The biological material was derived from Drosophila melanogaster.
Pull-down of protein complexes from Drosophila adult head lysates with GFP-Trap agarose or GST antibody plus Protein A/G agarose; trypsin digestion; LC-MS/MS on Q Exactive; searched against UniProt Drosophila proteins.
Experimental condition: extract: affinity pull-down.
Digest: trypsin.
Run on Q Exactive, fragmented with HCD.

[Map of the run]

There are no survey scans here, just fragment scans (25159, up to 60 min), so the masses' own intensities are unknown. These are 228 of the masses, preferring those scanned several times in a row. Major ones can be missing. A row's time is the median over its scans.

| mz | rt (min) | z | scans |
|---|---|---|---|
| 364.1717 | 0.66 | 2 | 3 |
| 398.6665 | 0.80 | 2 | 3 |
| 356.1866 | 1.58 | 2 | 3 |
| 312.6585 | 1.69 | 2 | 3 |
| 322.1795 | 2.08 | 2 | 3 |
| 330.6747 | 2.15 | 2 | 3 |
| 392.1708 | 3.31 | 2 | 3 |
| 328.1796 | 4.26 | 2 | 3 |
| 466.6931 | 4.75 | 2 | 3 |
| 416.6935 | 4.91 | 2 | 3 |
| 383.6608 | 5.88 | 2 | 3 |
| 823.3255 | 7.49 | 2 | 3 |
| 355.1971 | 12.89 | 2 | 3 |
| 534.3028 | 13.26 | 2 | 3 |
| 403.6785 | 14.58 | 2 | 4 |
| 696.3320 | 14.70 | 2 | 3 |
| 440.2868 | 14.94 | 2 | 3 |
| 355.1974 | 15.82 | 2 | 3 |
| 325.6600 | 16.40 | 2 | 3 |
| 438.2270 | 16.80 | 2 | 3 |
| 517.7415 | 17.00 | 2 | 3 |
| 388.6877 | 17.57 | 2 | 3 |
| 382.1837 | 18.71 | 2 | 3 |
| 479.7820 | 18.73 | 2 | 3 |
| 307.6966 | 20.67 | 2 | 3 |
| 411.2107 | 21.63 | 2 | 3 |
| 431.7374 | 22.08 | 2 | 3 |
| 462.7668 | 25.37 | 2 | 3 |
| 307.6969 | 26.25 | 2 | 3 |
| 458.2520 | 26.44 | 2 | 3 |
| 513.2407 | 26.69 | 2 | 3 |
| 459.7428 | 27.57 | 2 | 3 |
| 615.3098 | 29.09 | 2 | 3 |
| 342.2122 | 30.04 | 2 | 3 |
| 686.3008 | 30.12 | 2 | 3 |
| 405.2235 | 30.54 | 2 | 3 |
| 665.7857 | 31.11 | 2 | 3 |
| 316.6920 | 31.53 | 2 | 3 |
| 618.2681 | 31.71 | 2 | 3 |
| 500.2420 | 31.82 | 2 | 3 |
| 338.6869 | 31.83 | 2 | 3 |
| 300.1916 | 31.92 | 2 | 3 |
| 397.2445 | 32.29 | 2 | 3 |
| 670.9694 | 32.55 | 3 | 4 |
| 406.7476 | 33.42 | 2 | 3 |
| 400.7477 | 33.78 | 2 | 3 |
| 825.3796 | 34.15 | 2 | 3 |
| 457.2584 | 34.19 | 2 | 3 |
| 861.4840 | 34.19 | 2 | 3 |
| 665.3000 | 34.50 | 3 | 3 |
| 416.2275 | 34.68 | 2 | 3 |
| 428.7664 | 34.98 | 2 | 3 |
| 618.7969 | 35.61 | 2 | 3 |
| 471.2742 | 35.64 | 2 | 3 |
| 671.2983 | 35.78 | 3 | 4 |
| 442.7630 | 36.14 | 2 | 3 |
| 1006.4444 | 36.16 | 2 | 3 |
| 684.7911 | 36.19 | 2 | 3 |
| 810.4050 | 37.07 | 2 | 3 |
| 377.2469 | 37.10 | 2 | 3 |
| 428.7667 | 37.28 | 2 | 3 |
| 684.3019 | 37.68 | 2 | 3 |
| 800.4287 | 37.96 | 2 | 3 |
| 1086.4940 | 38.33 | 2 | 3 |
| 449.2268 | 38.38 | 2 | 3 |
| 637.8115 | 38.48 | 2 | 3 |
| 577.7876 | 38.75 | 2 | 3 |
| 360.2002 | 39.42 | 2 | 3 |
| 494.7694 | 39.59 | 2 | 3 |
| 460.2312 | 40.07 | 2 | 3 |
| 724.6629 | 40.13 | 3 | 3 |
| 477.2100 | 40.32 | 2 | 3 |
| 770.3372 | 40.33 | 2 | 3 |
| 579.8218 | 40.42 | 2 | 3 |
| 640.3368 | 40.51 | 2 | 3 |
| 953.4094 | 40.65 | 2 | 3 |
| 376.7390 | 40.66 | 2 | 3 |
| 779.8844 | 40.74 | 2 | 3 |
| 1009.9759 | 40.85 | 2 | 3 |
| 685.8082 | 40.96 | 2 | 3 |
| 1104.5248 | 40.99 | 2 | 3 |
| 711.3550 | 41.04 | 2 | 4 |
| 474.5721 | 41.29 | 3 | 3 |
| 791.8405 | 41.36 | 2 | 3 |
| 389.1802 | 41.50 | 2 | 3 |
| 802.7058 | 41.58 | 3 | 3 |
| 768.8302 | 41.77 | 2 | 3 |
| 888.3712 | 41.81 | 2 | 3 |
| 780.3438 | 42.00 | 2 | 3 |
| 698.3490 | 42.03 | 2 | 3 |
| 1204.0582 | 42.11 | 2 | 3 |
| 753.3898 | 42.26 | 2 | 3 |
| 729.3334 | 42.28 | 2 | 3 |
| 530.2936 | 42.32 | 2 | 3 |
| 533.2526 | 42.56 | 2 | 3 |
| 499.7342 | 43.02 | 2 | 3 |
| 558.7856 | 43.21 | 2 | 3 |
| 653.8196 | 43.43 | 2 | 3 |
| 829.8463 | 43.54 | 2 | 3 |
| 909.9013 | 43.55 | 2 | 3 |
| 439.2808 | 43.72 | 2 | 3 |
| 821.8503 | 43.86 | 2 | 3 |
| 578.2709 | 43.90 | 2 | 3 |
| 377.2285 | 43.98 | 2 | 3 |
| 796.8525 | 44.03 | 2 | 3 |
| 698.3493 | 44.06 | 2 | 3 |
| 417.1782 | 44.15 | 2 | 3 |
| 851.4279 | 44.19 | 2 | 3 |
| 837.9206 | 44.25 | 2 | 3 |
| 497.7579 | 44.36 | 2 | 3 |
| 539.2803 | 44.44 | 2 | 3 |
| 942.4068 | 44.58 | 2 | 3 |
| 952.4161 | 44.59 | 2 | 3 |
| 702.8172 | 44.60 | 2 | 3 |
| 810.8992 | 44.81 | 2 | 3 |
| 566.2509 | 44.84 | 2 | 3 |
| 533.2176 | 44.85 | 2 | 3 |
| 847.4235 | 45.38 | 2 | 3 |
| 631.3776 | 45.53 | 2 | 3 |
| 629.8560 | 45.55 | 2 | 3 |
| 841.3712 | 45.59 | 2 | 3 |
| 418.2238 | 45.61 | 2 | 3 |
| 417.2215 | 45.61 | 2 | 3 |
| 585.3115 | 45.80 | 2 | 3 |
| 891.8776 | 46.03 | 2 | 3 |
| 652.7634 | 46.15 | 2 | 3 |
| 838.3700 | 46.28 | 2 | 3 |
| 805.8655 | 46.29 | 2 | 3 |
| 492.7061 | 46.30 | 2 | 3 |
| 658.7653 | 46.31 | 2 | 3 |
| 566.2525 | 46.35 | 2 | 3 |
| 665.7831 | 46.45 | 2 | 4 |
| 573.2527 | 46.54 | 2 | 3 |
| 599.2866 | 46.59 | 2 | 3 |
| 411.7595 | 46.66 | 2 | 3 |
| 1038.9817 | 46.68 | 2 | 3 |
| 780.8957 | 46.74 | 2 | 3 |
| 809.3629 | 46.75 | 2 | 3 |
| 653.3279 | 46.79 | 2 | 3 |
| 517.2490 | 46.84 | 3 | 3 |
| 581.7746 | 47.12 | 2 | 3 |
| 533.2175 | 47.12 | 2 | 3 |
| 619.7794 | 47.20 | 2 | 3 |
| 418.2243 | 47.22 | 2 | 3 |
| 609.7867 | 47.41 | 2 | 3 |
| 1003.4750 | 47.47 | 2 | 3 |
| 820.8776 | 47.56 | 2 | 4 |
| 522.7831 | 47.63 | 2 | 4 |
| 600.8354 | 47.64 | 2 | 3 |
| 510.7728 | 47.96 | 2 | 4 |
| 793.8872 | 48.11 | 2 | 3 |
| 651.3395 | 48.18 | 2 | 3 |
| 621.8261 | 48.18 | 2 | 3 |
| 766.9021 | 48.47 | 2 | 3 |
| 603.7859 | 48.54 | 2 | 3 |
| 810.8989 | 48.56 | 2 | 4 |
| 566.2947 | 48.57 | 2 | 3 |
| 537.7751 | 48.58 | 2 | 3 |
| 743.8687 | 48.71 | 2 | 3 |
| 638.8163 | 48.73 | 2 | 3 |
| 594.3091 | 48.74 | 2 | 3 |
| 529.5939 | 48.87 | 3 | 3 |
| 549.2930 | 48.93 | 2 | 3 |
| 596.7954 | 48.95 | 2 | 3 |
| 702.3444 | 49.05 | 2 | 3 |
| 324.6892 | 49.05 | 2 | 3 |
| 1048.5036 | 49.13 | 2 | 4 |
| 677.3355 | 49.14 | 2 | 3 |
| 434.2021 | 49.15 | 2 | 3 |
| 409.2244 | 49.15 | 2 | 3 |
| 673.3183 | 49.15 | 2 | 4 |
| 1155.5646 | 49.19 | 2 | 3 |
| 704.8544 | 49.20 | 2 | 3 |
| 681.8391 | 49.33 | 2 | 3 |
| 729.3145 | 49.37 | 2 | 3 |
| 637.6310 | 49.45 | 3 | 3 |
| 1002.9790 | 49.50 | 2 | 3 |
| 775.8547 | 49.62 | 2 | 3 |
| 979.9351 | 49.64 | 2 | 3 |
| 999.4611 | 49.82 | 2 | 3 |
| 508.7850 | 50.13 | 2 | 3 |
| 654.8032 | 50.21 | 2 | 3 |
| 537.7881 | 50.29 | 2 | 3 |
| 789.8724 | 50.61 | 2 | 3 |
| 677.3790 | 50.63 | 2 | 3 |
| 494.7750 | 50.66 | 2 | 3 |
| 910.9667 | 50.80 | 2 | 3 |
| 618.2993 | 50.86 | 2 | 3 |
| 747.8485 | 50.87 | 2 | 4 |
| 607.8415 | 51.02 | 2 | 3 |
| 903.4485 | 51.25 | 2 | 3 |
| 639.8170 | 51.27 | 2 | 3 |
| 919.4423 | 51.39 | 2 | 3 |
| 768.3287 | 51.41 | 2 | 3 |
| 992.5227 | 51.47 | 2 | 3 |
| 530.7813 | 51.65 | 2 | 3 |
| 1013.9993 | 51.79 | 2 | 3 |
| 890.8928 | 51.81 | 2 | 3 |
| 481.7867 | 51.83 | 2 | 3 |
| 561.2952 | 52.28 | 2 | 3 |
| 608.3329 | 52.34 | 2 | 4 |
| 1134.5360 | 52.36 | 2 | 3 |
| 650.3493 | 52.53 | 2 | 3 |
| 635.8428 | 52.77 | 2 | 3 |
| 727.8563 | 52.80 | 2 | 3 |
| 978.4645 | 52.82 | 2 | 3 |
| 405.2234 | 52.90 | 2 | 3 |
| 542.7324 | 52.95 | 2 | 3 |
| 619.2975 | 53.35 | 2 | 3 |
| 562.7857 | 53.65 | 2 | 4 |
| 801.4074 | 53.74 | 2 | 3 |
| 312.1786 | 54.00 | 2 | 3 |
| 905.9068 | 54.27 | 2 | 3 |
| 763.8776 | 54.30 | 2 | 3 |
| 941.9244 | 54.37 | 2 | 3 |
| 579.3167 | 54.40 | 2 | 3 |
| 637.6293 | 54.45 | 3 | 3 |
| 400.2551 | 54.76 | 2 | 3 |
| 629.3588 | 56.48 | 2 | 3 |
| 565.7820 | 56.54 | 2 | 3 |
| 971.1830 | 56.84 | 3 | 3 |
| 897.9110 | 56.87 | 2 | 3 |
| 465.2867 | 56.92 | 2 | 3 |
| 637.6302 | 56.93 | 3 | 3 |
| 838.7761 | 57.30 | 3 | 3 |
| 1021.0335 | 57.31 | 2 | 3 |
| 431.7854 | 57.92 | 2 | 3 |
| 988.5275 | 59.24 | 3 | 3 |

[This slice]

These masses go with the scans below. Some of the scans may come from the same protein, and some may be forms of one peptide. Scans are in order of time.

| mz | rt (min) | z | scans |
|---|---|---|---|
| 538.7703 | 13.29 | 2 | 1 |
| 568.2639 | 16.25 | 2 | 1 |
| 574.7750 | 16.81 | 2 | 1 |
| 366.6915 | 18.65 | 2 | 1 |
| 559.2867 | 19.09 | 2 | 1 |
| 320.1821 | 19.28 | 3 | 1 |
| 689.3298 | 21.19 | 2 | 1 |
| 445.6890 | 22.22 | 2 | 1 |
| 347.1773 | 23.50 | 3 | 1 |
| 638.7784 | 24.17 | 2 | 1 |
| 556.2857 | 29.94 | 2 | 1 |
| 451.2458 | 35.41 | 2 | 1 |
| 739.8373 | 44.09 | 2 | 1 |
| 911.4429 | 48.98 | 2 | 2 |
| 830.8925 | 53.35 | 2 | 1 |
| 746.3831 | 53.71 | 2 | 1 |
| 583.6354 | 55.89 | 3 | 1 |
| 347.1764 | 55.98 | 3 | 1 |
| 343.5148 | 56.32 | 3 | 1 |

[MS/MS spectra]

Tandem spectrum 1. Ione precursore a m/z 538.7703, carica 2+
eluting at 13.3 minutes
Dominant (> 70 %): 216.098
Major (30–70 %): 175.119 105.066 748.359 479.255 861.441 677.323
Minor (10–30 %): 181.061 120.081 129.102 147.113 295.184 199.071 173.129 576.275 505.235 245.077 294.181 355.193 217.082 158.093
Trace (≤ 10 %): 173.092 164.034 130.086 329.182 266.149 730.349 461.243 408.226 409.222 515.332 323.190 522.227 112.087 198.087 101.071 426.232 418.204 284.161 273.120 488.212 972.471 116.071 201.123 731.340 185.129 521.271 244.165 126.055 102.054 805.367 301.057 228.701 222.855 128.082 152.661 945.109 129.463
Top hit: SQIATASQDR
ID confidence: very strong
Other possibilities: n/a
Fragment ions: 101.071 -> imm Q | 112.087 -> imm R-NH3 | 158.093 -> y1-NH3 | 173.092 -> int AT | 175.119 -> y1 | 185.129 -> int IA | 198.087 -> b2-H2O | 199.071 -> b2-NH3 | 216.098 -> b2 | 273.120 -> y2-NH3 | 329.182 -> b3 | 418.204 -> y3 | 488.212 -> y4-NH3 | 505.235 -> y4 | 576.275 -> y5 | 677.323 -> y6 | 730.349 -> y7-H2O | 731.340 -> y7-NH3 | 748.359 -> y7 | 861.441 -> y8 | 972.471 -> y9-NH3

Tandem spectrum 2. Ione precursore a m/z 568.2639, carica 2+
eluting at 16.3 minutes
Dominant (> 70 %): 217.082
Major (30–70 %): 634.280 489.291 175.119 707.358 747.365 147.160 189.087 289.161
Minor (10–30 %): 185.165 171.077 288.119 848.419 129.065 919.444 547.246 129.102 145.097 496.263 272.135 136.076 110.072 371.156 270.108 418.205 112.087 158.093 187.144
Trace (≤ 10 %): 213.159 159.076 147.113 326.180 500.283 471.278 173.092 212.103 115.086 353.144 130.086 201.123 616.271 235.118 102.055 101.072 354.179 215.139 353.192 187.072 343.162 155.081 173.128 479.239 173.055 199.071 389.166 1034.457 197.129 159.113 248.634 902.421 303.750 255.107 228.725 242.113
Top hit: TDATLSEENR
ID confidence: very strong
Other possibilities: n/a
Fragment ions: 102.055 -> imm E | 112.087 -> imm R-NH3 | 145.097 -> int AT-CO | 155.081 -> int AT-H2O | 158.093 -> y1-NH3 | 159.076 -> int DA-CO | 173.092 -> int AT | 173.128 -> int LS-CO | 175.119 -> y1 | 187.072 -> int DA | 187.144 -> int TL-CO | 189.087 -> a2 | 197.129 -> int TL-H2O | 199.071 -> b2-H2O | 201.123 -> int LS | 215.139 -> int TL | 217.082 -> b2 | 270.108 -> b3-H2O | 272.135 -> y2-NH3 | 288.119 -> b3 | 289.161 -> y2 | 371.156 -> b4-H2O | 389.166 -> b4 | 418.205 -> y3 | 547.246 -> y4 | 616.271 -> y5-H2O | 634.280 -> y5 | 747.365 -> y6 | 848.419 -> y7 | 902.421 -> y8-NH3 | 919.444 -> y8

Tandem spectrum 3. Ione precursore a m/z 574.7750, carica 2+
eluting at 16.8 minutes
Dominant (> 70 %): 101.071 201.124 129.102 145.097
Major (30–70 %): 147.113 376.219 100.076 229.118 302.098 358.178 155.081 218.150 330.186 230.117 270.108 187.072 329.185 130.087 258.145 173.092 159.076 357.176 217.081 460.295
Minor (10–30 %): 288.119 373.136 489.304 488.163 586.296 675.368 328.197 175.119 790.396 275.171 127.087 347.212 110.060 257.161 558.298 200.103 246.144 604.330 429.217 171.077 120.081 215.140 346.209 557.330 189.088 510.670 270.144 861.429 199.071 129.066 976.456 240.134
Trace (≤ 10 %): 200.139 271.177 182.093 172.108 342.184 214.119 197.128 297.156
Top hit: ATDADADITQK
ID confidence: very strong
Other possibilities: n/a
Fragment ions: 101.071 -> imm Q | 129.102 -> y1-H2O | 130.087 -> y1-NH3 | 145.097 -> a2 | 147.113 -> y1 | 155.081 -> b2-H2O | 173.092 -> b2 | 257.161 -> y2-H2O | 258.145 -> y2-NH3 | 270.108 -> b3-H2O | 275.171 -> y2 | 288.119 -> b3 | 302.098 -> int DAD | 329.185 -> y6-H2O(2+) | 373.136 -> int DADA | 376.219 -> y3 | 489.304 -> y4 | 604.330 -> y5 | 675.368 -> y6 | 790.396 -> y7 | 861.429 -> y8 | 976.456 -> y9

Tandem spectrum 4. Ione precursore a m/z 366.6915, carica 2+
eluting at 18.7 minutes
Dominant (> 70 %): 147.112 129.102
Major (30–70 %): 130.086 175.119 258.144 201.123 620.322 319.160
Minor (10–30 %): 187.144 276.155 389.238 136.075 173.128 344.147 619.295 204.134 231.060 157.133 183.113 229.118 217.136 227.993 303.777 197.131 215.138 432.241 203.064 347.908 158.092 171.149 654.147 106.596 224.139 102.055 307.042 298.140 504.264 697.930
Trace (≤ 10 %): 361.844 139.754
Top hit: unknown

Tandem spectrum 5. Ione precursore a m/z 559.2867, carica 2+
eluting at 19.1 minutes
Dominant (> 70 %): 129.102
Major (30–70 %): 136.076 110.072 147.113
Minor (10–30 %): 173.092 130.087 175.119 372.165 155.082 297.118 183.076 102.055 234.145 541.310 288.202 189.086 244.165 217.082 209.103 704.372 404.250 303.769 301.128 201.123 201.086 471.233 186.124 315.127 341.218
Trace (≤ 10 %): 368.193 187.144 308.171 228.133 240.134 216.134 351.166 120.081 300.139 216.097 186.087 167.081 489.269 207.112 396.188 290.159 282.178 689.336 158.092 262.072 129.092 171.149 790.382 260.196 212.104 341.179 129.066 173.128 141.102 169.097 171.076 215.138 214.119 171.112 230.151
Top hit: EANVYHAVSK
ID confidence: very strong
Other possibilities: n/a
Fragment ions: 102.055 -> a1 | 110.072 -> imm H | 129.102 -> y1-H2O | 130.087 -> y1-NH3 | 136.076 -> imm Y | 147.113 -> y1 | 173.092 -> a2 | 183.076 -> b2-H2O | 201.086 -> b2 | 216.134 -> y2-H2O | 234.145 -> y2 | 297.118 -> b3-H2O | 308.171 -> int HAV | 315.127 -> b3 | 372.165 -> int YHA | 396.188 -> b4-H2O | 404.250 -> y4 | 471.233 -> int VYHA | 541.310 -> y5 | 704.372 -> y6

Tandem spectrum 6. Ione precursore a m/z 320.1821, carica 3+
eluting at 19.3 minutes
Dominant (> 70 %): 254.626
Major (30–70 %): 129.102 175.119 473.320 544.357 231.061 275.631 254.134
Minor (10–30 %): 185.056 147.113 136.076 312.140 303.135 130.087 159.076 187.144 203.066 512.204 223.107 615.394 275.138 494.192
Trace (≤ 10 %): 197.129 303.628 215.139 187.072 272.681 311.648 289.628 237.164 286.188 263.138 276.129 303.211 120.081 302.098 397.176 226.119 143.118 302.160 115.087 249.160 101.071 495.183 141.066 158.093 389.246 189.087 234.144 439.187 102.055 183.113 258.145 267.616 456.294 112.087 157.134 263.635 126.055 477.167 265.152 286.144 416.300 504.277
Top hit: LDDAAGLKR
ID confidence: very strong
Other possibilities: n/a
Fragment ions: 112.087 -> imm R-NH3 | 158.093 -> y1-NH3 | 175.119 -> y1 | 237.164 -> y4(2+) | 272.681 -> y5(2+) | 286.188 -> y2-NH3 | 303.211 -> y2 | 397.176 -> b4-H2O | 416.300 -> y3 | 456.294 -> y4-NH3 | 473.320 -> y4 | 544.357 -> y5 | 615.394 -> y6

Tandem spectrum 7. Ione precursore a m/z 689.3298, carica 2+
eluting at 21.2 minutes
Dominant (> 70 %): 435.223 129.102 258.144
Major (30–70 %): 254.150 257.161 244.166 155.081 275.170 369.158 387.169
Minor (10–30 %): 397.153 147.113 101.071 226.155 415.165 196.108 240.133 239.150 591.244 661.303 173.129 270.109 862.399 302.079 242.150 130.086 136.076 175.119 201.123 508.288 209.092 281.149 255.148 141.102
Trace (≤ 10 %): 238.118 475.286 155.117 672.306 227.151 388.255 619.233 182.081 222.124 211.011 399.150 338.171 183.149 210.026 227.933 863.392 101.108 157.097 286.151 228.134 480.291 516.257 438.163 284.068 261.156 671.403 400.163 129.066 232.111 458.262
Top hit: KQC[Carbamidomethyl]VPGDEGYPK
ID confidence: strong
Other possibilities: n/a
Fragment ions: 101.071 -> imm Q | 101.108 -> a1 | 129.102 -> y1-H2O | 130.086 -> y1-NH3 | 136.076 -> imm Y | 147.113 -> y1 | 226.155 -> y2-H2O | 239.150 -> b2-H2O | 240.133 -> b2-NH3 | 244.166 -> y2 | 257.161 -> b2 | 400.163 -> b3-NH3 | 516.257 -> b4 | 862.399 -> y8

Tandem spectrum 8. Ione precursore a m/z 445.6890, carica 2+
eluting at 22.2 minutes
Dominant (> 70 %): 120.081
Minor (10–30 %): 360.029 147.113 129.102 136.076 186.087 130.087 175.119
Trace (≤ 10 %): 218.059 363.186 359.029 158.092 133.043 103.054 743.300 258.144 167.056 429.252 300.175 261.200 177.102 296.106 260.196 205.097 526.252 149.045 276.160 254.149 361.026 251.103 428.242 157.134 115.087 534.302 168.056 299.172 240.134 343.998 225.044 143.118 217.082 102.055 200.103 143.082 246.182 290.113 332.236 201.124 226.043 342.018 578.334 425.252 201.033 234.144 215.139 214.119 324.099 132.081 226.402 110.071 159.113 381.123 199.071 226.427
Top hit: FGC[Carbamidomethyl]YSEK
ID confidence: very strong
Other possibilities: n/a
Fragment ions: 102.055 -> imm E | 120.081 -> imm F | 129.102 -> y1-H2O | 130.087 -> y1-NH3 | 133.043 -> imm C(cam) | 136.076 -> imm Y | 147.113 -> y1 | 177.102 -> a2 | 199.071 -> int SE-H2O | 205.097 -> b2 | 217.082 -> int SE | 218.059 -> int GC[Carbamidomethyl] | 251.103 -> int YS | 258.144 -> y2-H2O | 276.160 -> y2 | 296.106 -> int C[Carbamidomethyl]Y-CO | 324.099 -> int C[Carbamidomethyl]Y | 363.186 -> y3 | 381.123 -> int GC[Carbamidomethyl]Y | 526.252 -> y4 | 743.300 -> y6

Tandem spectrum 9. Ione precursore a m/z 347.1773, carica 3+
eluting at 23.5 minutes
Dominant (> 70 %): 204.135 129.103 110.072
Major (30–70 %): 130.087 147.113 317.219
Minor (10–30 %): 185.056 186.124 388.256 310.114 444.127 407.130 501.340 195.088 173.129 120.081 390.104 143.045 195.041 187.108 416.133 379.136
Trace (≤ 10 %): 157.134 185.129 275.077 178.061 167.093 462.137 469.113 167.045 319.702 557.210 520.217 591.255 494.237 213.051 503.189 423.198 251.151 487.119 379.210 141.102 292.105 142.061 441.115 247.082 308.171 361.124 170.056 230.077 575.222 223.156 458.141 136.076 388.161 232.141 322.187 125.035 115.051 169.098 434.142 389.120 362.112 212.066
Top hit: DNDGHLALGK
ID confidence: very strong
Other possibilities: n/a
Fragment ions: 110.072 -> imm H | 129.103 -> y1-H2O | 130.087 -> y1-NH3 | 147.113 -> y1 | 157.134 -> int LA-CO | 167.093 -> int GH-CO | 185.129 -> int LA | 186.124 -> y2-H2O | 187.108 -> y2-NH3 | 195.088 -> int GH | 204.135 -> y2 | 212.066 -> b2-H2O | 213.051 -> b2-NH3 | 223.156 -> int HL-CO | 230.077 -> b2 | 251.151 -> int HL | 308.171 -> int GHL | 310.114 -> int DGH | 317.219 -> y3 | 319.702 -> y6(2+) | 322.187 -> int HLA | 379.210 -> int GHLA | 388.256 -> y4 | 423.198 -> int DGHL | 501.340 -> y5

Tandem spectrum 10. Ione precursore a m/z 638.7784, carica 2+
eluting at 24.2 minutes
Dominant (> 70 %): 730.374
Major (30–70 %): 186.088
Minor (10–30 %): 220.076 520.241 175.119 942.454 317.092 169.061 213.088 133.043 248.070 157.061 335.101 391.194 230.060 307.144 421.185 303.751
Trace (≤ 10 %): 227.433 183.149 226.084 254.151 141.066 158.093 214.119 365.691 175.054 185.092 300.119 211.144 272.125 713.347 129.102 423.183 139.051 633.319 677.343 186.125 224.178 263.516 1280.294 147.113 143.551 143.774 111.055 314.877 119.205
Top hit: C[Carbamidomethyl]SSPDPIESER
ID confidence: very strong
Other possibilities: n/a
Fragment ions: 133.043 -> a1 | 158.093 -> y1-NH3 | 175.119 -> y1 | 183.149 -> int PI-CO | 185.092 -> int SP | 211.144 -> int PI | 213.088 -> int PD | 220.076 -> a2 | 230.060 -> b2-H2O | 248.070 -> b2 | 272.125 -> int SSP | 300.119 -> int SPD | 317.092 -> b3-H2O | 335.101 -> b3 | 365.691 -> y6(2+) | 391.194 -> y3 | 520.241 -> y4 | 633.319 -> y5 | 713.347 -> y6-NH3 | 730.374 -> y6 | 942.454 -> y8

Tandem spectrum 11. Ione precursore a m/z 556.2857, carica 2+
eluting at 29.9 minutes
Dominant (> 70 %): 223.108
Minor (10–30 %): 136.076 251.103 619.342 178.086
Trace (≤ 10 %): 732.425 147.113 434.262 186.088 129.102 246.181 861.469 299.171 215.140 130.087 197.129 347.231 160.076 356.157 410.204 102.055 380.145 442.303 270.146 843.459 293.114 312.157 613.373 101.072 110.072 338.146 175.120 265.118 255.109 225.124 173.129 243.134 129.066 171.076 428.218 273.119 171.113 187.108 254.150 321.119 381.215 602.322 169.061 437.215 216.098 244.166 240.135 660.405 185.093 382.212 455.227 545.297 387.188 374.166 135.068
Top hit: SYELGQSTVK
ID confidence: very strong
Other possibilities: n/a
Fragment ions: 101.072 -> imm Q | 102.055 -> imm E | 129.102 -> y1-H2O | 130.087 -> y1-NH3 | 136.076 -> imm Y | 147.113 -> y1 | 171.113 -> int LG | 186.088 -> int GQ | 215.140 -> int EL-CO | 216.098 -> int QS | 223.108 -> a2 | 225.124 -> int EL-H2O | 243.134 -> int EL | 246.181 -> y2 | 251.103 -> b2 | 255.109 -> int GQS-H2O | 265.118 -> int YE-CO | 273.119 -> int GQS | 293.114 -> int YE | 299.171 -> int LGQ | 347.231 -> y3 | 374.166 -> int GQST | 380.145 -> b3 | 428.218 -> int ELGQ | 434.262 -> y4 | 545.297 -> y5-NH3 | 619.342 -> y6 | 732.425 -> y7 | 843.459 -> y8-H2O | 861.469 -> y8

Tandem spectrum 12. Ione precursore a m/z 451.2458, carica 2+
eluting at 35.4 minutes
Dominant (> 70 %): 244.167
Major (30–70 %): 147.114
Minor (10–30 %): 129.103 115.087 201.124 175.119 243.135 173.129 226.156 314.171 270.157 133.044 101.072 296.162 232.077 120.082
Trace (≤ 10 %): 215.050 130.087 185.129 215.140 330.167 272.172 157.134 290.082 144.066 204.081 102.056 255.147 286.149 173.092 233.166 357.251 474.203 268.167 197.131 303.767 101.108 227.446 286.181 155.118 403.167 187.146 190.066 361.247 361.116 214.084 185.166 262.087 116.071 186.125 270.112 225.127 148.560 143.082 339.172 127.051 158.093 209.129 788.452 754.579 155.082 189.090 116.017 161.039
Top hit: AC[Carbamidomethyl]EIAIPK
ID confidence: very strong
Other possibilities: n/a
Fragment ions: 101.108 -> imm K | 102.056 -> imm E | 129.103 -> y1-H2O | 130.087 -> y1-NH3 | 133.044 -> imm C(cam) | 147.114 -> y1 | 204.081 -> a2 | 226.156 -> y2-H2O | 232.077 -> b2 | 244.167 -> y2 | 296.162 -> int EIA-H2O | 314.171 -> int EIA | 357.251 -> y3 | 361.116 -> b3 | 403.167 -> int C[Carbamidomethyl]EI | 474.203 -> b4

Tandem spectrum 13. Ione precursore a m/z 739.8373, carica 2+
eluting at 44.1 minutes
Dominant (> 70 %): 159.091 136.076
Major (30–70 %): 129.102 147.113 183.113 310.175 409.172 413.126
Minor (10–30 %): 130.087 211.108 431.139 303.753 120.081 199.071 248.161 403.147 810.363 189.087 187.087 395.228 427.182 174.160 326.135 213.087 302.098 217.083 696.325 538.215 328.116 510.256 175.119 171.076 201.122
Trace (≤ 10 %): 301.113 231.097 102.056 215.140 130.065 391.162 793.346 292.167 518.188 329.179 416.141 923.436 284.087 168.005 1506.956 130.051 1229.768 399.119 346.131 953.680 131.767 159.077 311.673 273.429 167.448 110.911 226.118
Top hit: [Gln->pyro-Glu]-QVDTEINGEDFTK
ID confidence: very strong
Other possibilities: n/a
Fragment ions: 102.056 -> imm E | 120.081 -> imm F | 129.102 -> y1-H2O | 130.087 -> y1-NH3 | 147.113 -> y1 | 183.113 -> a2 | 211.108 -> b2 | 248.161 -> y2 | 284.087 -> int GED-H2O | 301.113 -> int NGE | 302.098 -> int GED | 326.135 -> b3 | 395.228 -> y3 | 409.172 -> b4-H2O | 416.141 -> int NGED | 427.182 -> b4 | 510.256 -> y4 | 538.215 -> b5-H2O | 696.325 -> y6 | 810.363 -> y7

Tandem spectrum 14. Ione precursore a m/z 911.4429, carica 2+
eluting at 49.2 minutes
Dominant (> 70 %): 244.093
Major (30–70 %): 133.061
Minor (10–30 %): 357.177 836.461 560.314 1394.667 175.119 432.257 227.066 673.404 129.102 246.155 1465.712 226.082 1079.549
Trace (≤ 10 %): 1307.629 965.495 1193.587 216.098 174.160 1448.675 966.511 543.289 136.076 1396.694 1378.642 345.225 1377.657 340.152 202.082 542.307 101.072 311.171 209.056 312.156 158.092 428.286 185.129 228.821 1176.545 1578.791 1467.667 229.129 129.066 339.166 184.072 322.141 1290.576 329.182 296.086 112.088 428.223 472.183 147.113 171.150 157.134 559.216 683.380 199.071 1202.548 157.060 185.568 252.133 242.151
Top hit: DQLASNNNEYIQSVAR
ID confidence: very strong
Other possibilities: n/a
Fragment ions: 101.072 -> imm Q | 112.088 -> imm R-NH3 | 136.076 -> imm Y | 157.134 -> int LA-CO | 158.092 -> y1-NH3 | 175.119 -> y1 | 184.072 -> int SN-H2O | 185.129 -> int LA | 202.082 -> int SN | 216.098 -> a2 | 226.082 -> b2-H2O | 227.066 -> b2-NH3 | 229.129 -> y2-NH3 | 242.151 -> int QL | 244.093 -> b2 | 246.155 -> y2 | 329.182 -> a3 | 339.166 -> b3-H2O | 340.152 -> b3-NH3 | 345.225 -> y3 | 357.177 -> b3 | 432.257 -> y4 | 542.307 -> y5-H2O | 543.289 -> y5-NH3 | 560.314 -> y5 | 673.404 -> y6 | 836.461 -> y7 | 965.495 -> y8 | 1079.549 -> y9 | 1193.587 -> y10 | 1307.629 -> y11 | 1377.657 -> y12-NH3 | 1394.667 -> y12 | 1448.675 -> y13-NH3 | 1465.712 -> y13 | 1578.791 -> y14

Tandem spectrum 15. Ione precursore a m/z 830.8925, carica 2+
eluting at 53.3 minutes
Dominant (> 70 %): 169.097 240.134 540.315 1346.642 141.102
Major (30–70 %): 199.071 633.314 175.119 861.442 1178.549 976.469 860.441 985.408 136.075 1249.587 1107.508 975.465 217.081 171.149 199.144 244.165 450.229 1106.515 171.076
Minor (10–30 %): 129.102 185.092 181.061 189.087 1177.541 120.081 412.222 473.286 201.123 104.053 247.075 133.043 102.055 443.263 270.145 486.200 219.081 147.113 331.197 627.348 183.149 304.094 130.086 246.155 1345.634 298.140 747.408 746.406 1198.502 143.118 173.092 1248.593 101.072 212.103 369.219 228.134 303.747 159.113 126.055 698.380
Top hit: ESVPAAMDNIC[Carbamidomethyl]GAVAR
ID confidence: very strong
Other possibilities: n/a
Fragment ions: 102.055 -> a1 | 104.053 -> imm M | 133.043 -> imm C(cam) | 175.119 -> y1 | 189.087 -> a2 | 199.071 -> b2-H2O | 217.081 -> b2 | 228.134 -> int GAV | 240.134 -> int PAA | 246.155 -> y2 | 298.140 -> b3-H2O | 473.286 -> y5 | 486.200 -> int PAAMD | 633.314 -> y6 | 746.406 -> y7 | 860.441 -> y8 | 861.442 -> y8 iso1 | 975.465 -> y9 | 1106.515 -> y10 | 1177.541 -> y11 | 1248.593 -> y12 | 1345.634 -> y13

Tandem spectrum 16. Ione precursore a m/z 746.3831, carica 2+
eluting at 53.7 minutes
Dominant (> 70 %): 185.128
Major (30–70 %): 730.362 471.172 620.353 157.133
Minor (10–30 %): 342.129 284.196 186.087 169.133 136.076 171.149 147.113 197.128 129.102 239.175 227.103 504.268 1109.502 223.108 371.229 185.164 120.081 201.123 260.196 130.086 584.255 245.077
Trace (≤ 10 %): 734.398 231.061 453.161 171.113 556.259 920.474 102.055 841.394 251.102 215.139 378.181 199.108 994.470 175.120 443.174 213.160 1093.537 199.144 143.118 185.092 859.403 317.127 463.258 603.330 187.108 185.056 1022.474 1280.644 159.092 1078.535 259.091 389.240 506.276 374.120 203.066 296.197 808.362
Top hit: IAVVSYEPEDEIK
ID confidence: very strong
Other possibilities: n/a
Fragment ions: 102.055 -> imm E | 129.102 -> y1-H2O | 130.086 -> y1-NH3 | 136.076 -> imm Y | 147.113 -> y1 | 157.133 -> a2 | 185.128 -> b2 | 260.196 -> y2 | 284.196 -> b3 | 342.129 -> int PED | 371.229 -> y3-H2O | 374.120 -> int EDE | 389.240 -> y3 | 471.172 -> int EPED | 504.268 -> y4 | 584.255 -> int PEDEI | 730.362 -> y6 | 841.394 -> y7-H2O | 859.403 -> y7 | 1022.474 -> y8 | 1109.502 -> y9

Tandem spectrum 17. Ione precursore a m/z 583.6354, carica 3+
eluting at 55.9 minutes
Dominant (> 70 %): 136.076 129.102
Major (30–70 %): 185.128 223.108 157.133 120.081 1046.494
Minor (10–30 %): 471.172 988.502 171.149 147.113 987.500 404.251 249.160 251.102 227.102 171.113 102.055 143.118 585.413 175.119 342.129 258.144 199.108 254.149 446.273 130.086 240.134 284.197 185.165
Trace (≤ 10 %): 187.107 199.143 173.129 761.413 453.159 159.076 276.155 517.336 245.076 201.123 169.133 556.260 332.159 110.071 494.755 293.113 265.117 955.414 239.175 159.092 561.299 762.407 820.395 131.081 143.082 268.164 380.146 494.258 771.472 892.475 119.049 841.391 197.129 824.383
Against scan 16, the neutral mass is about 257.13 Da heavier. Shared peaks include scan 16's b2, b3 and y1. Shifted by that mass: scan 16's y2 to 517.336 (y4 here), y4 to 761.413 (y6 here), y6 to 987.500 (y8 here).
Top hit: IAVVSYEPEDEIKEK
ID confidence: very strong
Other possibilities: n/a
Fragment ions: 102.055 -> imm E | 129.102 -> y1-H2O | 130.086 -> y1-NH3 | 136.076 -> imm Y | 147.113 -> y1 | 157.133 -> a2 | 185.128 -> b2 | 258.144 -> y2-H2O | 276.155 -> y2 | 284.197 -> b3 | 342.129 -> int PED | 380.146 -> int SYE | 404.251 -> y3 | 471.172 -> int EPED | 494.258 -> y8(2+) | 517.336 -> y4 | 761.413 -> y6 | 762.407 -> b7 | 987.500 -> y8 | 988.502 -> b9

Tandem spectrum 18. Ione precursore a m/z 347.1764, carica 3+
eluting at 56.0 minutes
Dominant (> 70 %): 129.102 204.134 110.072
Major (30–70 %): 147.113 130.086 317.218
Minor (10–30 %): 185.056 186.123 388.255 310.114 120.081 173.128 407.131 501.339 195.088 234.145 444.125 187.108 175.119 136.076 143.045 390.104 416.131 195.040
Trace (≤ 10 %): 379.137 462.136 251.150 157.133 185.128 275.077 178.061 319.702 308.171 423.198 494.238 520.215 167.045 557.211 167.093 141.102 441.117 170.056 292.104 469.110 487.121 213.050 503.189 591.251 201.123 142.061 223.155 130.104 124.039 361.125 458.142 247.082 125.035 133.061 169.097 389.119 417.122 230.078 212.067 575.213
The same precursor as scan 9, but 32 min later. Recurring here: scan 9's b2, y1, y2, y3, y4, y5 and y6(2+).
Top hit: DNDGHLALGK
ID confidence: very strong
Other possibilities: n/a
Fragment ions: 110.072 -> imm H | 129.102 -> y1-H2O | 130.086 -> y1-NH3 | 130.104 -> y1-H2O iso1 | 147.113 -> y1 | 157.133 -> int LA-CO | 167.093 -> int GH-CO | 185.128 -> int LA | 186.123 -> y2-H2O | 187.108 -> y2-NH3 | 195.088 -> int GH | 204.134 -> y2 | 212.067 -> b2-H2O | 213.050 -> b2-NH3 | 223.155 -> int HL-CO | 230.078 -> b2 | 251.150 -> int HL | 308.171 -> int GHL | 310.114 -> int DGH | 317.218 -> y3 | 319.702 -> y6(2+) | 388.255 -> y4 | 423.198 -> int DGHL | 501.339 -> y5

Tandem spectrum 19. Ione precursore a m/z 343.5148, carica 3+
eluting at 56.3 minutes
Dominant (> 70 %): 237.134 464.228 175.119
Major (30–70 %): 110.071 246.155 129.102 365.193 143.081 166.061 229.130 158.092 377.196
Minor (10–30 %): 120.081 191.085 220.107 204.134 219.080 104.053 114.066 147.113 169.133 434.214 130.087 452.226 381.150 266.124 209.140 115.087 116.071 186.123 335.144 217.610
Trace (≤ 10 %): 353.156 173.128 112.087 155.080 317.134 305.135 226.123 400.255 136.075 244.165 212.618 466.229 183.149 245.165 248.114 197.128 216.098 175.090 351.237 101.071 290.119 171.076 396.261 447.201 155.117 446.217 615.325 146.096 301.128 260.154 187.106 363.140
Top hit: VHQSISMAR
ID confidence: very strong
Other possibilities: n/a
Fragment ions: 101.071 -> imm Q | 104.053 -> imm M | 110.071 -> imm H | 112.087 -> imm R-NH3 | 158.092 -> y1-NH3 | 175.119 -> y1 | 191.085 -> int SM-CO | 209.140 -> a2 | 216.098 -> int QS | 217.610 -> b4-H2O(2+) | 219.080 -> int SM | 229.130 -> y2-NH3 | 237.134 -> b2 | 246.155 -> y2 | 266.124 -> int HQ | 335.144 -> int HQS-H2O | 353.156 -> int HQS | 365.193 -> b3 | 377.196 -> y3 | 434.214 -> b4-H2O | 446.217 -> y4-H2O | 447.201 -> y4-NH3 | 452.226 -> b4 | 464.228 -> y4

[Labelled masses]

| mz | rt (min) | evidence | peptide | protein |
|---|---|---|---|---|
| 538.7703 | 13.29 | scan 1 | SQIATASQDR | Sec13 |
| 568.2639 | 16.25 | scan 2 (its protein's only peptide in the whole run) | TDATLSEENR | Patr-1 (rests on one peptide) |
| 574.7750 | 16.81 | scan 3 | ATDADADITQK | P5cr-2 |
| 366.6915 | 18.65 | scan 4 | unassigned | - |
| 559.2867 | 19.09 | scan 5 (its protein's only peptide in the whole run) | EANVYHAVSK | RIOK1 (rests on one peptide) |
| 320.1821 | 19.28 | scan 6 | LDDAAGLKR | FI03275p (B5RIL6) |
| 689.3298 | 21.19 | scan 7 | KQC[Carbamidomethyl]VPGDEGYPK | ND-B17 |
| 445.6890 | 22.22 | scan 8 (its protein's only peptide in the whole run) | FGC[Carbamidomethyl]YSEK | Coa7 (rests on one peptide) |
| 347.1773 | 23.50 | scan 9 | DNDGHLALGK | GstS1 |
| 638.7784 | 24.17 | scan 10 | C[Carbamidomethyl]SSPDPIESER | FI03275p (B5RIL6) |
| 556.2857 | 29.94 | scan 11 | SYELGQSTVK | CG8475 |
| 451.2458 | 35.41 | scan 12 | AC[Carbamidomethyl]EIAIPK | FI03275p (B5RIL6) |
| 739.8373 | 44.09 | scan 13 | [Gln->pyro-Glu]-QVDTEINGEDFTK | sqd |
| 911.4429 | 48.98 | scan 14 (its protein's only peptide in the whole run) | DQLASNNNEYIQSVAR | VhaSFD (rests on one peptide) |
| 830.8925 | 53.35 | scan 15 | ESVPAAMDNIC[Carbamidomethyl]GAVAR | FI03275p (B5RIL6) |
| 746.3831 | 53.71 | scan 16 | IAVVSYEPEDEIK | GstS1 |
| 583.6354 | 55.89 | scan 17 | IAVVSYEPEDEIKEK | GstS1 |
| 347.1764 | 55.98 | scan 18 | DNDGHLALGK | GstS1 |
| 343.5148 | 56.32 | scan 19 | VHQSISMAR | GstS1 |

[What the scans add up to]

- Scans 6, 10, 12 and 15: 4 peptides of FI03275p (CG32164-RA, B5RIL6). These scans cover residues 172-182, 778-794 and 995-1010 of its 1120 residues.
- Scans 9, 16, 17, 18 and 19: 4 peptides of Glutathione S-transferase S1 (GstS1, P41043). These scans cover residues 107-115, 148-162 and 185-194 of its 249 residues.